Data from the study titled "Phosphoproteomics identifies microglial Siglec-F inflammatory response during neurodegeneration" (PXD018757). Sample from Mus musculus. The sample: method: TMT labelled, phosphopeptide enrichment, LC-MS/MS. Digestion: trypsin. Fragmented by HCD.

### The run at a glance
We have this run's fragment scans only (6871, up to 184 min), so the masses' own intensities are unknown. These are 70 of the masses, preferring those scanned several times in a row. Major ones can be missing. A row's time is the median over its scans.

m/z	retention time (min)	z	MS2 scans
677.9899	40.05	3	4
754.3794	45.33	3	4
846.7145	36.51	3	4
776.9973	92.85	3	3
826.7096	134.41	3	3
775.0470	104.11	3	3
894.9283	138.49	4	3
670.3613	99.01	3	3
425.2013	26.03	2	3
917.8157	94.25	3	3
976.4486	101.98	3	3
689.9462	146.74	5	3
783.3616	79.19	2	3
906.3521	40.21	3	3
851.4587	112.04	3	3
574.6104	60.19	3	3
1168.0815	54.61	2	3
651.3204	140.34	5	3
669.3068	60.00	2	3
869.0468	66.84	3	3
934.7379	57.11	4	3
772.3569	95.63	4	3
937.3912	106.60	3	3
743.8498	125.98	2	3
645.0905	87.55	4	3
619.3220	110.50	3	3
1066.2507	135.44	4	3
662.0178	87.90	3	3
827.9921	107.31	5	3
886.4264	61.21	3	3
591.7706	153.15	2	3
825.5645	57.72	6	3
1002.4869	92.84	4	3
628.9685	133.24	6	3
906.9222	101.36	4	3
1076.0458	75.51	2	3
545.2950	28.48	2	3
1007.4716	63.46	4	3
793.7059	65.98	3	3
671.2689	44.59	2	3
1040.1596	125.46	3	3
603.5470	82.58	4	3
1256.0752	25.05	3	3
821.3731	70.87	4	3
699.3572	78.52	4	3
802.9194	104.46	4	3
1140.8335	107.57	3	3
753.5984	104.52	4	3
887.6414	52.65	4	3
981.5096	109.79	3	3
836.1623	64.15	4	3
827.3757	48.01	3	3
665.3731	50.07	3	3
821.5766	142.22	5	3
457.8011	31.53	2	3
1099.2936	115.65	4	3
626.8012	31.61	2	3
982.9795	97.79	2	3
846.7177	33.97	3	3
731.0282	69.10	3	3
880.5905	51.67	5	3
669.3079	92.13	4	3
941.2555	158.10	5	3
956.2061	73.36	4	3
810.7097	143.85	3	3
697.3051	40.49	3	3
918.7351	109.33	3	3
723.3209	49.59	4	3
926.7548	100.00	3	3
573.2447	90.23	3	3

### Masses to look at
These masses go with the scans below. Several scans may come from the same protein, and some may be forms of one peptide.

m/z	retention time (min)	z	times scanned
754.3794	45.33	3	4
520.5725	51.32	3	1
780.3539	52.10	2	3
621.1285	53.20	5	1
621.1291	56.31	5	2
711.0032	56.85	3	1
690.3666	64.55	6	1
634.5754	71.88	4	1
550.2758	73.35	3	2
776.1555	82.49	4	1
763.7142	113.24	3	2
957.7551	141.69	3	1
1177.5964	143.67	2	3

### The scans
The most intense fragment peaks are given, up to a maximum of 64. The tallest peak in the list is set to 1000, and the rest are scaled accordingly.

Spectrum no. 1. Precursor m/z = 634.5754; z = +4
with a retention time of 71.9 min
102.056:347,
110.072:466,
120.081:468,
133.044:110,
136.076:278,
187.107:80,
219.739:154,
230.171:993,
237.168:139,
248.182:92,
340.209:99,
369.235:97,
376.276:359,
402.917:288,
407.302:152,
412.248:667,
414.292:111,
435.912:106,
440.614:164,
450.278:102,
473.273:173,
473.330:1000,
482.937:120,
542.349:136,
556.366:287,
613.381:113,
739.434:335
Peptide: [+229.1629]-LAQHK[+229.1629]S[+79.9663]EIEC[+57.0215]FT[+79.9663]PK[+229.1629] (prob. 90%)
Source protein: Metabotropic glutamate receptor 5 (Grm5, Q3UVX5)
Peak labels:
102.056  imm E
110.072  imm H
120.081  imm F
133.044  imm C(cam)
230.171  whole tag
237.168  y2++
340.209  b4++
376.276  y1
414.292  b2
473.330  y2
542.349  b3
556.366  y3-H3PO4

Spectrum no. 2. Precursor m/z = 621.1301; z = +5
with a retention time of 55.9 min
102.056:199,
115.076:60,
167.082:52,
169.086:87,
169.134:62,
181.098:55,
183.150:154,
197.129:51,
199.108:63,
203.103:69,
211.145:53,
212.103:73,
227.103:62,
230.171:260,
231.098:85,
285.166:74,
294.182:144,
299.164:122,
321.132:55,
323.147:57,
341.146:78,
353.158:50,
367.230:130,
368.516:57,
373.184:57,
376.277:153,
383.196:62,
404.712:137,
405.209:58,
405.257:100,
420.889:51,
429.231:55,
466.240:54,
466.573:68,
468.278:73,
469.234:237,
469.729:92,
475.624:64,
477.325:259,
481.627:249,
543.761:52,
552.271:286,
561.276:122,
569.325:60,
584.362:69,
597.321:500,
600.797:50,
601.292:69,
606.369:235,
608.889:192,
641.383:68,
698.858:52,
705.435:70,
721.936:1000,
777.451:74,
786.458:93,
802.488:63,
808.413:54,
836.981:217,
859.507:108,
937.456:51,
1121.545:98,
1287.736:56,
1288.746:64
Peptide: [+229.1629]-HTEPNETT[+79.9663]PLTEPEK[+229.1629]GPVETK[+229.1629] (prob. 85%); [+229.1629]-HTEPNET[+79.9663]TPLTEPEK[+229.1629]GPVETK[+229.1629] (prob. 15%)
The fragments leave the site open.
Source protein: a variant or close relative of Neural cell adhesion molecule 1 (Ncam1, P13595)
Peak labels (best match):
102.056  imm E
169.134  internal PV-CO
183.150  internal PL-CO
197.129  internal PV
199.108  internal EP-CO
203.103  internal TE-CO
211.145  internal PL
212.103  internal PN
227.103  internal EP
230.171  whole tag
231.098  internal TE
299.164  b3++
341.146  internal EPN
367.230  b1
376.277  y1
383.196  internal GPVE
404.712  b5++
468.278  b2
469.234  b6++
477.325  y2
481.627  y9+++
561.276  b8-H3PO4++
569.325  a3
584.362  internal PEK[+229.1629]
597.321  b3
606.369  y3
608.889  y7++
641.383  internal PEK[+229.1629]G
705.435  y4
721.936  y9++
777.451  y10-H2O++
786.458  y10++
802.488  y5
808.413  b5
836.981  y11++
859.507  y6
937.456  b6
1121.545  b8-H3PO4

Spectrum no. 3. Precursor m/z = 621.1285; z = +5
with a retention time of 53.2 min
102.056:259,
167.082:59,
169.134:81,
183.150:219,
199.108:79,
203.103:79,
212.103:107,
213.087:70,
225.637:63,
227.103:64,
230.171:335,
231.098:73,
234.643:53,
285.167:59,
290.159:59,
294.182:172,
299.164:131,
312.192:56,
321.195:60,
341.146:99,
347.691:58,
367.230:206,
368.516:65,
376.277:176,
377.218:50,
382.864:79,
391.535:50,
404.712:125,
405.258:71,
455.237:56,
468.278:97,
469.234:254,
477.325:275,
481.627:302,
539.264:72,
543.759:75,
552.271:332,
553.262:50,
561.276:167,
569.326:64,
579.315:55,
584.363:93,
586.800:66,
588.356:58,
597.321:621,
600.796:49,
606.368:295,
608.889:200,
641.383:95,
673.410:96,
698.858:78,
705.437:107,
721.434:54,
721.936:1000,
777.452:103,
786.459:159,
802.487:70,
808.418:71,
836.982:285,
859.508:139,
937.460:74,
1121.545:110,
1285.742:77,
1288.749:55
The same precursor as scan 2, but 3 min earlier. Recurring here: that scan's y4, y5, y6, y7++, y9++, y9+++, y10++ and y11++.
Peptide: [+229.1629]-HTEPNETT[+79.9663]PLTEPEK[+229.1629]GPVETK[+229.1629] (prob. 85%); [+229.1629]-HTEPNET[+79.9663]TPLTEPEK[+229.1629]GPVETK[+229.1629] (prob. 15%)
The fragments leave the site open.
Source protein: a variant or close relative of Neural cell adhesion molecule 1 (Ncam1, P13595)
Peak labels (best match):
102.056  imm E
199.108  internal EP-CO
203.103  internal TE-CO
212.103  internal PN
213.087  internal TE-H2O
225.637  b2-H2O++
227.103  internal EP
230.171  whole tag
231.098  internal TE
234.643  b2++
290.159  b3-H2O++
294.182  internal PLT-H2O
299.164  b3++
312.192  internal PLT
341.146  internal EPN
347.691  b4++
367.230  b1
376.277  y1
404.712  b5++
468.278  b2
469.234  b6++
477.325  y2
481.627  y9+++
561.276  b8-H3PO4++
569.326  a3
579.315  b3-H2O
584.363  internal PEK[+229.1629]
588.356  y3-H2O
597.321  b3
606.368  y3
608.889  y7++
641.383  internal PEK[+229.1629]G
673.410  y8++
705.437  y4
721.936  y9++
777.452  y10-H2O++
786.459  y10++
802.487  y5
808.418  b5
836.982  y11++
859.508  y6
937.460  b6
1121.545  b8-H3PO4

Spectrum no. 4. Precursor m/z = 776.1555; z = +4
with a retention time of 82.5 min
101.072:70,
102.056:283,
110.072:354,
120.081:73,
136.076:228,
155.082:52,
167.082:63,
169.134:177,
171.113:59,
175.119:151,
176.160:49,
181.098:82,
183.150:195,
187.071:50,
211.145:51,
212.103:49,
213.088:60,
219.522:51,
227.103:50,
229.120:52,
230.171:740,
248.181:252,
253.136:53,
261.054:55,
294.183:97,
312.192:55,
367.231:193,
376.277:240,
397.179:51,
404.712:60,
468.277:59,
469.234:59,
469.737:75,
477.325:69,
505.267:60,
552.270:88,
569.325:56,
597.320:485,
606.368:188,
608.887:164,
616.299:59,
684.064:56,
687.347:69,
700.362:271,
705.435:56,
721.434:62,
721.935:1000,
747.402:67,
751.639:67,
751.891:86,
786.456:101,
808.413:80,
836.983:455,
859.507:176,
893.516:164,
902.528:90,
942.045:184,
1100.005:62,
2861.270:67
Same neutral mass as scan 3, in a different charge state, but 29 min later. Recurring here: that scan's y2, y3, y4, y6, y7++, y9++, y10++ and y11++.
Peptide: [+229.1629]-HTEPNETT[+79.9663]PLTEPEK[+229.1629]GPVETK[+229.1629] (prob. 70%); [+229.1629]-HTEPNET[+79.9663]TPLTEPEK[+229.1629]GPVETK[+229.1629] (prob. 30%)
The fragments leave the site open.
Source protein: a variant or close relative of Neural cell adhesion molecule 1 (Ncam1, P13595)
Peak labels (best match):
102.056  imm E
110.072  imm H
155.082  internal GP
183.150  internal PL-CO
211.145  internal PL
212.103  internal PN
227.103  internal EP
229.120  internal VE
230.171  whole tag
294.183  internal PLT-H2O
312.192  internal PLT
367.231  b1
376.277  y1
404.712  b5++
468.277  b2
469.234  b6++
477.325  y2
569.325  a3
597.320  b3
606.368  y3
608.887  y7++
705.435  y4
721.935  y9++
786.456  y10++
808.413  b5
836.983  y11++
859.507  y6
893.516  y12++
942.045  y13++

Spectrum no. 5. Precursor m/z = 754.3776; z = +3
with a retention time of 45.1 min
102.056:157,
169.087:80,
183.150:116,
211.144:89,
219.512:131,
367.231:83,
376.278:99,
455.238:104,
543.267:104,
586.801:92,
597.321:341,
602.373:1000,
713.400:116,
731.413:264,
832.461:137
Compared with scan 3, the neutral mass is about 840.50 Da lighter. Shared peaks include that scan's b1, b3 and y1.
Peptide: [+229.1629]-HTEPNETT[+79.9663]PLTEPEK[+229.1629] (prob. 70%); [+229.1629]-HTEPNET[+79.9663]TPLTEPEK[+229.1629] (prob. 20%); something unlisted (prob. 10%)
The fragments leave the site open.
Source protein: a variant or close relative of Neural cell adhesion molecule 1 (Ncam1, P13595)
Peak labels (best match):
102.056  imm E
183.150  internal PL-CO
211.144  internal PL
367.231  b1
376.278  y1
597.321  b3
602.373  y3
713.400  y4-H2O
731.413  y4
832.461  y5

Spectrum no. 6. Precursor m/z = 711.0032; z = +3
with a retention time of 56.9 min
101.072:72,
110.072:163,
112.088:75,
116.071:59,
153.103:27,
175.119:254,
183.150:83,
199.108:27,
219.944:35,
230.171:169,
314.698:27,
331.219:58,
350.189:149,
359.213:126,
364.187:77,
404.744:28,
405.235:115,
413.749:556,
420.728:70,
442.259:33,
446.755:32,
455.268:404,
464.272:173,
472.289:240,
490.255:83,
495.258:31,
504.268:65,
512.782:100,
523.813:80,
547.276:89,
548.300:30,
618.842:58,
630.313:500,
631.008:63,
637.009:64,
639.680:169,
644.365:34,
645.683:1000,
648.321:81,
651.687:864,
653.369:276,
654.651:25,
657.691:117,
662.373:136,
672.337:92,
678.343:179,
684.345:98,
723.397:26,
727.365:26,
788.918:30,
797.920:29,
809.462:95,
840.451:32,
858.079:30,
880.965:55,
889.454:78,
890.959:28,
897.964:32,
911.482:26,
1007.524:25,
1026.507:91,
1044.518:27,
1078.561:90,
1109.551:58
Peptide: [+229.1629]-EMGT[+79.9663]PLADT[+79.9663]PTRPVTR (prob. 99%)
Source protein: Dihydropyrimidinase-related protein 5 (Dpysl5, Q9EQF6)
Peak labels:
112.088  imm R-NH3
175.119  y1
199.108  internal PT
230.171  whole tag
314.698  y5++
331.219  a1
359.213  b1
404.744  y7-H2O++
405.235  y7-NH3++
413.749  y7++
472.289  y4
490.255  b2
512.782  y9-H3PO4++
547.276  b3
548.300  y10-H3PO4++
630.313  b4-H3PO4
653.369  y12-H3PO4++
678.343  parent-H3PO4+++
727.365  b5-H3PO4
809.462  y7-NH3
840.451  b6-H3PO4
911.482  b7-H3PO4
1026.507  b8-H3PO4

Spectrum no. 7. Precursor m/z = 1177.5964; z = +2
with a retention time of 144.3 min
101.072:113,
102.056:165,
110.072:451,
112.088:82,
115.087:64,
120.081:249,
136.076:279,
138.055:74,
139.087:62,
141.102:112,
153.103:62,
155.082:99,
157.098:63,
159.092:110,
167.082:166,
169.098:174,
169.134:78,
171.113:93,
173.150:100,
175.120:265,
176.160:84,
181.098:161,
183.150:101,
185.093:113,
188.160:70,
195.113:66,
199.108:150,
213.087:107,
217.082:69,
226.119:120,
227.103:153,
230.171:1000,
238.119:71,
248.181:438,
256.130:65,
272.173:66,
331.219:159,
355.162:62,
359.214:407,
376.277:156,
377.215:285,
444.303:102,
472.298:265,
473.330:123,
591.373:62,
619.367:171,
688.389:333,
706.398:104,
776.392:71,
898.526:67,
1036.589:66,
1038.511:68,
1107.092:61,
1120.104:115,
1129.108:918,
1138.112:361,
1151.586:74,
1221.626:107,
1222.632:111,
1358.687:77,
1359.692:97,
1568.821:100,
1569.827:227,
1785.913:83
Peptide: [+229.1629]-ELFS[+79.9663]PLHALNFGIGGDTTR (prob. 99%)
Source protein: Platelet-activating factor acetylhydrolase IB subunit alpha2 (Pafah1b2, Q61206)
Peak labels:
102.056  imm E
110.072  imm H
112.088  imm R-NH3
120.081  imm F
175.120  y1
230.171  whole tag
331.219  a1
359.214  b1
377.215  y3
444.303  a2
472.298  b2
591.373  a3
619.367  b3
688.389  b4-H3PO4
776.392  y8
898.526  b6-H3PO4
1221.626  y12
1222.632  y12 13C
1358.687  y13
1359.692  y13 13C
1568.821  y15

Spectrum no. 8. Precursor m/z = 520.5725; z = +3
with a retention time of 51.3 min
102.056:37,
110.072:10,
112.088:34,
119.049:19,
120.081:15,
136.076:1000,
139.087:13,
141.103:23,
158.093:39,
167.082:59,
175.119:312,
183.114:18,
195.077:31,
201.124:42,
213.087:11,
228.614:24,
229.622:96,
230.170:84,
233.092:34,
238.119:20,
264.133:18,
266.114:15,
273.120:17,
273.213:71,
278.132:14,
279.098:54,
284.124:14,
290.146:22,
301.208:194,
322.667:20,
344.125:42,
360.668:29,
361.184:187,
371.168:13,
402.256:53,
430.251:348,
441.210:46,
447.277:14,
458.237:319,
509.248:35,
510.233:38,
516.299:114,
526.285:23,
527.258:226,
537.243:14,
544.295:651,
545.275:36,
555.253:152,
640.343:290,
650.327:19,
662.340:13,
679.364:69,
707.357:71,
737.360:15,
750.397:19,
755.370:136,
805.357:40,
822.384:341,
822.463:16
Peptide: [+229.1629]-AENYDIS[+79.9663]PADR (prob. 99%)
Source protein: Ubiquitin-like modifier-activating enzyme 1 (Uba1, Q02053)
Peak labels:
102.056  imm E
112.088  imm R-NH3
136.076  imm Y
158.093  y1-NH3
175.119  y1
229.622  y4++
230.170  whole tag
264.133  y5-H3PO4++
273.120  y2-NH3
273.213  a1
279.098  internal YD
284.124  internal PAD
290.146  y2
301.208  b1
361.184  y3
402.256  a2
430.251  b2
441.210  y4-NH3
458.237  y4
516.299  a3
526.285  b3-H2O
544.295  b3
640.343  y6-H3PO4
679.364  a4
707.357  b4
755.370  y7-H3PO4
805.357  b5-NH3
822.384  b5

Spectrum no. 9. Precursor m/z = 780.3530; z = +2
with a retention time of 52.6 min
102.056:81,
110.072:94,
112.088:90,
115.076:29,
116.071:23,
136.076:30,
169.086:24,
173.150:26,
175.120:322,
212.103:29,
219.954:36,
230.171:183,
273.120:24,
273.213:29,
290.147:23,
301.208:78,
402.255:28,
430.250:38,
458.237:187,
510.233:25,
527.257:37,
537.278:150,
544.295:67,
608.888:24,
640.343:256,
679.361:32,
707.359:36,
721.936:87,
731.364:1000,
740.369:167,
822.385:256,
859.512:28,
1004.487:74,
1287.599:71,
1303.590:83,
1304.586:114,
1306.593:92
Same neutral mass as scan 8, in a different charge state. Recurring here: scan 8's b1, b2, b3, b4, b5, y1, y2 and y4.
Peptide: [+229.1629]-AENYDIS[+79.9663]PADR (prob. 99%)
Source protein: Ubiquitin-like modifier-activating enzyme 1 (Uba1, Q02053)
Peak labels:
102.056  imm E
112.088  imm R-NH3
136.076  imm Y
175.120  y1
230.171  whole tag
273.120  y2-NH3
273.213  a1
290.147  y2
301.208  b1
402.255  a2
430.250  b2
458.237  y4
544.295  b3
640.343  y6-H3PO4
679.361  a4
707.359  b4
731.364  parent-H3PO4++
822.385  b5
1004.487  b7-H3PO4
1287.599  b10-H3PO4

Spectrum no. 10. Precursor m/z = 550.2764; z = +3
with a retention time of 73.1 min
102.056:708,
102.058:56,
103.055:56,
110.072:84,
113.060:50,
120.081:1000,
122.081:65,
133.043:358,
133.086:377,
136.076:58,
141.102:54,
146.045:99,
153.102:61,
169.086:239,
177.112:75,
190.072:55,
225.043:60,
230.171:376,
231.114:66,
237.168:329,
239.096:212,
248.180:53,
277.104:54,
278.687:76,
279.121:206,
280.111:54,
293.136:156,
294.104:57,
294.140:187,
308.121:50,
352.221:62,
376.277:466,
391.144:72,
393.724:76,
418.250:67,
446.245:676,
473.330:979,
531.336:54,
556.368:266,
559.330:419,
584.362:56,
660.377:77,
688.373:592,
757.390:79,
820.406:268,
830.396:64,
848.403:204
Compared with scan 1, the neutral mass is about 886.47 Da lighter. Recurring here: scan 1's y1, y2 and y2++.
Peptide: [+229.1629]-SEIEC[+57.0215]FT[+79.9663]PK[+229.1629] (prob. 99%)
Source protein: Metabotropic glutamate receptor 5 (Grm5, Q3UVX5)
Peak labels:
102.056  imm E
120.081  imm F
133.043  imm C(cam)
230.171  whole tag
237.168  y2++
278.687  y3-H3PO4++
352.221  y4-H3PO4++
376.277  y1
418.250  a2
446.245  b2
473.330  y2
531.336  a3
556.368  y3-H3PO4
559.330  b3
660.377  a4
688.373  b4
820.406  a5
830.396  b5-H2O
848.403  b5

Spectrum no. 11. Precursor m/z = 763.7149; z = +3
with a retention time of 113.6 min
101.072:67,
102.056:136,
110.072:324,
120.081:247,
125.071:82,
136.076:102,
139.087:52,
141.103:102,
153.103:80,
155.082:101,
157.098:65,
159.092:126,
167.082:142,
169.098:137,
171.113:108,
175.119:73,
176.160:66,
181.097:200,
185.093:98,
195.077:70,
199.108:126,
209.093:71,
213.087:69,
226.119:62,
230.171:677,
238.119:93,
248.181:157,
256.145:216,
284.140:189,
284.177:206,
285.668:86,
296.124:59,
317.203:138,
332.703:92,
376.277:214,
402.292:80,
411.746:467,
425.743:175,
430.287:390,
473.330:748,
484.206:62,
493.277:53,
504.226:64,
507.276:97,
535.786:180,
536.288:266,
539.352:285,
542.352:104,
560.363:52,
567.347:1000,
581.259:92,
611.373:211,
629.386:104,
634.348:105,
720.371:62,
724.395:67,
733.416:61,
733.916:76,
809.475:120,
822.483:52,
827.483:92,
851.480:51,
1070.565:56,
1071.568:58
Peptide: [+229.1629]-SLHPWYGIT[+79.9663]PTS[+79.9663]SPK[+229.1629] (prob. 55%); [+229.1629]-SLHPWYGIT[+79.9663]PTSS[+79.9663]PK[+229.1629] (prob. 30%); [+229.1629]-SLHPWYGIT[+79.9663]PT[+79.9663]SSPK[+229.1629] (prob. 10%)
The fragments leave the site open.
Source protein: MICAL-like protein 1 (Micall1, Q8BGT6)
Peak labels (best match):
110.072  imm H
136.076  imm Y
157.098  internal SP-CO
159.092  imm W
167.082  internal SP-H2O
171.113  internal GI
181.097  internal PT-H2O
185.093  internal SP
199.108  internal PT
230.171  whole tag
256.145  internal PW-CO
284.140  internal PW
284.177  b3++
317.203  b1
332.703  b4++
376.277  y1
402.292  a2
425.743  b5++
430.287  b2
473.330  y2
504.226  internal PWYG
507.276  b6++
535.786  b7++
539.352  a3
542.352  y3-H2O
560.363  y3
567.347  b3
629.386  y4-H3PO4
827.483  y6-H3PO4
1070.565  b7
1071.568  b7 13C

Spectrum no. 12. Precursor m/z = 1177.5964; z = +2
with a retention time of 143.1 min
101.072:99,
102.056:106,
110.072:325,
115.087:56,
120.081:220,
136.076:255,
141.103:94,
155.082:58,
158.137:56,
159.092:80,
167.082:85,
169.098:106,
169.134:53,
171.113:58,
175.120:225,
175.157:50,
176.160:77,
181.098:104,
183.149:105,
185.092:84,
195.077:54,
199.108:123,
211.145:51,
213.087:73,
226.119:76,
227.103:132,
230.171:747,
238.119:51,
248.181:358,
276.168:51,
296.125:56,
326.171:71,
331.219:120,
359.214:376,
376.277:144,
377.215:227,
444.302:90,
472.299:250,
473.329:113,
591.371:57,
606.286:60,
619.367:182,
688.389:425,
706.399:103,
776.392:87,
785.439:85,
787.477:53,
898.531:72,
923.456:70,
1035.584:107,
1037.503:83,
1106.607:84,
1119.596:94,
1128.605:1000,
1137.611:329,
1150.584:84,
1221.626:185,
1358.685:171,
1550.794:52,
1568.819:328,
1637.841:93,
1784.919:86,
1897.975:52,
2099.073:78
The same precursor as scan 7. The peaks in common include scan 7's b2, b3, y1, y3, y8, y12, y13 and y15.
Peptide: [+229.1629]-ELFS[+79.9663]PLHALNFGIGGDTTR (prob. 99%)
Source protein: Platelet-activating factor acetylhydrolase IB subunit alpha2 (Pafah1b2, Q61206)
Peak labels:
102.056  imm E
110.072  imm H
120.081  imm F
171.113  internal GI
175.120  y1
183.149  internal PL-CO
211.145  internal PL
230.171  whole tag
276.168  y2
331.219  a1
359.214  b1
377.215  y3
444.302  a2
472.299  b2
591.371  a3
606.286  y6
619.367  b3
688.389  b4-H3PO4
776.392  y8
785.439  b5-H3PO4
898.531  b6-H3PO4
923.456  y9
1035.584  b7-H3PO4
1037.503  y10
1128.605  parent-H3PO4++
1150.584  y11
1221.626  y12
1358.685  y13
1568.819  y15
1637.841  y16-H3PO4
1784.919  y17-H3PO4

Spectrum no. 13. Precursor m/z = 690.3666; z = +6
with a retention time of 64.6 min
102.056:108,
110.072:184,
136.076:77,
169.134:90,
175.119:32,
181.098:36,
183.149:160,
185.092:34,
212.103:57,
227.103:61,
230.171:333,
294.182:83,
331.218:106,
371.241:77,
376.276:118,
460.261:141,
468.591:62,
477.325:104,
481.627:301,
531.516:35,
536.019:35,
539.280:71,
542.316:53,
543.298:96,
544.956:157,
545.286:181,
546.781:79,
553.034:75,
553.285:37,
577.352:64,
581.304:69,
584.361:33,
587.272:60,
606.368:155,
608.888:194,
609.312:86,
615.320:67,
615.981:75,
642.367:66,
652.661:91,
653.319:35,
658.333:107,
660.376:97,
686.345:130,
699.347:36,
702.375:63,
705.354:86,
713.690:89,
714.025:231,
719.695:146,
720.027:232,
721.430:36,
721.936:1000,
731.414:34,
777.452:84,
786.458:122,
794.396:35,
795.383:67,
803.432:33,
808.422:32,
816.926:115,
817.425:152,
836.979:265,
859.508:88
Relative to scan 2, the neutral mass is about 1035.54 Da heavier. The peaks in common include scan 2's y2, y3, y6, y7++, y9++, y9+++, y10++ and y11++. Moved by the same mass, divided by the ion's charge: that scan's b3++ to 816.926 (b11++ here).
Peptide: [+229.1629]-TPNHDGGK[+229.1629]HTEPNETT[+79.9663]PLTEPEK[+229.1629]GPVETK[+229.1629] (prob. 65%); [+229.1629]-TPNHDGGK[+229.1629]HTEPNET[+79.9663]TPLTEPEK[+229.1629]GPVETK[+229.1629] (prob. 20%); [+229.1629]-TPNHDGGK[+229.1629]HTEPNETTPLT[+79.9663]EPEK[+229.1629]GPVETK[+229.1629] (prob. 10%)
The fragments leave the site open.
Source protein: a variant or close relative of Neural cell adhesion molecule 1 (Ncam1, P13595)
Peak labels (best match):
102.056  imm E
110.072  imm H
212.103  internal PN
227.103  internal EP
230.171  whole tag
331.218  b1
376.276  y1
477.325  y2
481.627  y9+++
542.316  b3
544.956  b11+++
545.286  b11+++ 13C
584.361  internal PEK[+229.1629]
606.368  y3
608.888  y7++
615.320  b13+++
658.333  b14+++
721.936  y9++
777.452  y10-H2O++
786.458  y10++
794.396  b5
808.422  b11-NH3++
816.926  b11++
817.425  b11++ 13C
836.979  y11++
859.508  y6

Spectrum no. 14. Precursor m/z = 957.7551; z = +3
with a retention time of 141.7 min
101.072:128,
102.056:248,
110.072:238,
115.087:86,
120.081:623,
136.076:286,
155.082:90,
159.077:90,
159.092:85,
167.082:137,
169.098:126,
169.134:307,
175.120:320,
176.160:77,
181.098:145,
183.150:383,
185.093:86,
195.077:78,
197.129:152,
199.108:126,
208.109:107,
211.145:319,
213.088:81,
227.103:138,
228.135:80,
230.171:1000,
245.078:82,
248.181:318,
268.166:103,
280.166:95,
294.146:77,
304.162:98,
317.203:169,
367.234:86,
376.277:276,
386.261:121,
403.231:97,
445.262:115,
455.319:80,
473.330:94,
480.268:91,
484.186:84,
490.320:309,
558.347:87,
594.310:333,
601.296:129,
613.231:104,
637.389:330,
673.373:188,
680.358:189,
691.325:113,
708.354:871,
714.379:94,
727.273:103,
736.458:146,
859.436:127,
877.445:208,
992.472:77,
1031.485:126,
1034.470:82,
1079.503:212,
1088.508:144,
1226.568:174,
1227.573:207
Peptide: [+229.1629]-SYNNPPC[+57.0215]EENLFSDYIS[+79.9663]EVER (prob. 99%)
Source protein: Glutamate receptor ionotropic, NMDA 2B (Grin2b, Q01097)
Peak labels:
102.056  imm E
120.081  imm F
136.076  imm Y
175.120  y1
230.171  whole tag
304.162  y2
317.203  b1
403.231  y3
480.268  b2
484.186  internal PPC[+57.0215]E
594.310  b3
601.296  y5-H3PO4
613.231  internal PPC[+57.0215]EE
680.358  a4
691.325  b4-NH3
708.354  b4
714.379  y6-H3PO4
727.273  internal PPC[+57.0215]EEN
877.445  y7-H3PO4
992.472  y8-H3PO4
1079.503  y9-H3PO4
1226.568  y10-H3PO4
1227.573  y10-H3PO4 13C

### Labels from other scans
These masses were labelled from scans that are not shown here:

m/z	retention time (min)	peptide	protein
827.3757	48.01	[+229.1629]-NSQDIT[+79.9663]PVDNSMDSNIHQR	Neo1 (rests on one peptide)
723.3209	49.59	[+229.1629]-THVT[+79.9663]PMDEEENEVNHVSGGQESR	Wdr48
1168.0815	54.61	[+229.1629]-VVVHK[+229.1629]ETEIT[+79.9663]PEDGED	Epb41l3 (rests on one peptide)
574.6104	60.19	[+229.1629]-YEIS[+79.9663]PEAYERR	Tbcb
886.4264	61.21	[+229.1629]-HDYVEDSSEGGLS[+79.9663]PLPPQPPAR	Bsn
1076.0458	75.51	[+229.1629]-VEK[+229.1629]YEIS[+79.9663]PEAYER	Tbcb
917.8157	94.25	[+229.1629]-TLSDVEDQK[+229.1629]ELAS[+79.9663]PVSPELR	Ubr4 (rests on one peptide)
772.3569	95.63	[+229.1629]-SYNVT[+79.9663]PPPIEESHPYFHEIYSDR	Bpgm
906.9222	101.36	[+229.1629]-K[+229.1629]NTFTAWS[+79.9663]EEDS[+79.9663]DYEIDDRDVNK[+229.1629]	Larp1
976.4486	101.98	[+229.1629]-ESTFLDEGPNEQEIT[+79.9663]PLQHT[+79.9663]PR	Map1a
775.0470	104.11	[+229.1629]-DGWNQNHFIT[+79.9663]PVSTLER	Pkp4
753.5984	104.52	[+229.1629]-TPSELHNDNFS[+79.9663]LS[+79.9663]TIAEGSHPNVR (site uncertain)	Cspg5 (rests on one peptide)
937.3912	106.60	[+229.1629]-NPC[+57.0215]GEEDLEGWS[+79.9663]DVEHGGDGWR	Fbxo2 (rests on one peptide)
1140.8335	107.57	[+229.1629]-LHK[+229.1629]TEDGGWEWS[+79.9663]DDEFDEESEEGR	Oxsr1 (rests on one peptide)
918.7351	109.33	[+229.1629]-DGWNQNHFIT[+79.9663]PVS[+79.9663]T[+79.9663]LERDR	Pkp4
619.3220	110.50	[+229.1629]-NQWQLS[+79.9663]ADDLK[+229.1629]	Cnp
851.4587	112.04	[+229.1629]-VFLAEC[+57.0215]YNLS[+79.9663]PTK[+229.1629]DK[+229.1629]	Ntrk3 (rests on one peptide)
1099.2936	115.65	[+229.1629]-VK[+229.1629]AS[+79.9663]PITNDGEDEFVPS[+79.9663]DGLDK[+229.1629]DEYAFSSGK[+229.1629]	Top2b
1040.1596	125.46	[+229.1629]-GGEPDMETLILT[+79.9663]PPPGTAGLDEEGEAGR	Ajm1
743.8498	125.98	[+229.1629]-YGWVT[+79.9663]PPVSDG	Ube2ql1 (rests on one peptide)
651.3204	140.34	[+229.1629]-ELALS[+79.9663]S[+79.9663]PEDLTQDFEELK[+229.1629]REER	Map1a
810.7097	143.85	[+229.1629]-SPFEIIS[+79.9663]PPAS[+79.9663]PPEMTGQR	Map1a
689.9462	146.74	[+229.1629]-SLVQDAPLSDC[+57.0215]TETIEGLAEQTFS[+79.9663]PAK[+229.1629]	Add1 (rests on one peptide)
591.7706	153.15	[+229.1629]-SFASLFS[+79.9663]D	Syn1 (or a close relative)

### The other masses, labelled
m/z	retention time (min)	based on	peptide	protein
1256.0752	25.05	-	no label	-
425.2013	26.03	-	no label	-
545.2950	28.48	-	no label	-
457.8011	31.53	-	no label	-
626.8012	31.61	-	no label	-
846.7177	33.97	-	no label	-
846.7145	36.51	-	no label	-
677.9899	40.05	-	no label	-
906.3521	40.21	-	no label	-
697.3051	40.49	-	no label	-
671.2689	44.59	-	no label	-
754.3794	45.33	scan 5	[+229.1629]-HTEPNETT[+79.9663]PLTEPEK[+229.1629] (site uncertain)	a variant or close relative of Ncam1
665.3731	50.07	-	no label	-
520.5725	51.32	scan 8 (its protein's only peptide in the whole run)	[+229.1629]-AENYDIS[+79.9663]PADR	Uba1 (rests on one peptide)
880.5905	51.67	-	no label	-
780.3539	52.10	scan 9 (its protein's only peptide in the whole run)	[+229.1629]-AENYDIS[+79.9663]PADR	Uba1 (rests on one peptide)
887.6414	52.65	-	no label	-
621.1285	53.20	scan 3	[+229.1629]-HTEPNETT[+79.9663]PLTEPEK[+229.1629]GPVETK[+229.1629] (site uncertain)	a variant or close relative of Ncam1
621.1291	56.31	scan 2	[+229.1629]-HTEPNETT[+79.9663]PLTEPEK[+229.1629]GPVETK[+229.1629] (site uncertain)	a variant or close relative of Ncam1
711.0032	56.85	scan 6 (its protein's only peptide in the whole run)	[+229.1629]-EMGT[+79.9663]PLADT[+79.9663]PTRPVTR	Dpysl5 (rests on one peptide)
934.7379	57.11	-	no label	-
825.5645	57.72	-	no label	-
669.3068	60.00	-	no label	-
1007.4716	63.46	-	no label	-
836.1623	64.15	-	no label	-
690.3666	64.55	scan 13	[+229.1629]-TPNHDGGK[+229.1629]HTEPNETT[+79.9663]PLTEPEK[+229.1629]GPVETK[+229.1629] (site uncertain)	a variant or close relative of Ncam1
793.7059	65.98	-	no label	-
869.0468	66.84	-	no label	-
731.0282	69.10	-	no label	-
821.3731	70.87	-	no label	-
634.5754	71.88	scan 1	[+229.1629]-LAQHK[+229.1629]S[+79.9663]EIEC[+57.0215]FT[+79.9663]PK[+229.1629]	Grm5
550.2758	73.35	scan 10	[+229.1629]-SEIEC[+57.0215]FT[+79.9663]PK[+229.1629]	Grm5
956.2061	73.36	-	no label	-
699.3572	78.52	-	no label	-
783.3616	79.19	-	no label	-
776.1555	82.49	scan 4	[+229.1629]-HTEPNETT[+79.9663]PLTEPEK[+229.1629]GPVETK[+229.1629] (site uncertain)	a variant or close relative of Ncam1
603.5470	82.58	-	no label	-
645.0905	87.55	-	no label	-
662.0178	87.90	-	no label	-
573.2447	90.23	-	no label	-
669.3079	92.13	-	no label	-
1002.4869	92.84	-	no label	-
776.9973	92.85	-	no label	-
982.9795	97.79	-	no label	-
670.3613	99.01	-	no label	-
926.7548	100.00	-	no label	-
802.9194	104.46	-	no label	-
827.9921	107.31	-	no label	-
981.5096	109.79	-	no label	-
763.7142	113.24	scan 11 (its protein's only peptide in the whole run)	[+229.1629]-SLHPWYGIT[+79.9663]PTS[+79.9663]SPK[+229.1629] (site uncertain)	Micall1 (rests on one peptide)
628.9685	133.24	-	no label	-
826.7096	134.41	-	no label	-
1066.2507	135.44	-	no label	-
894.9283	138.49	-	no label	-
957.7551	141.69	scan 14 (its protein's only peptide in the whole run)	[+229.1629]-SYNNPPC[+57.0215]EENLFSDYIS[+79.9663]EVER	Grin2b (rests on one peptide)
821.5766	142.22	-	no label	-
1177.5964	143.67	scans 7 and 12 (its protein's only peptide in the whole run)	[+229.1629]-ELFS[+79.9663]PLHALNFGIGGDTTR	Pafah1b2 (rests on one peptide)
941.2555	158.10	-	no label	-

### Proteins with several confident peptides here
- Scans 1 and 10: 2 peptides of Metabotropic glutamate receptor 5 (Grm5, Q3UVX5). These scans cover residues 882-895 of its 1203 residues.
- Scans 2, 3, 4, 5 and 13: 3 peptides of Neural cell adhesion molecule 1 (Ncam1, P13595) or of its close relatives.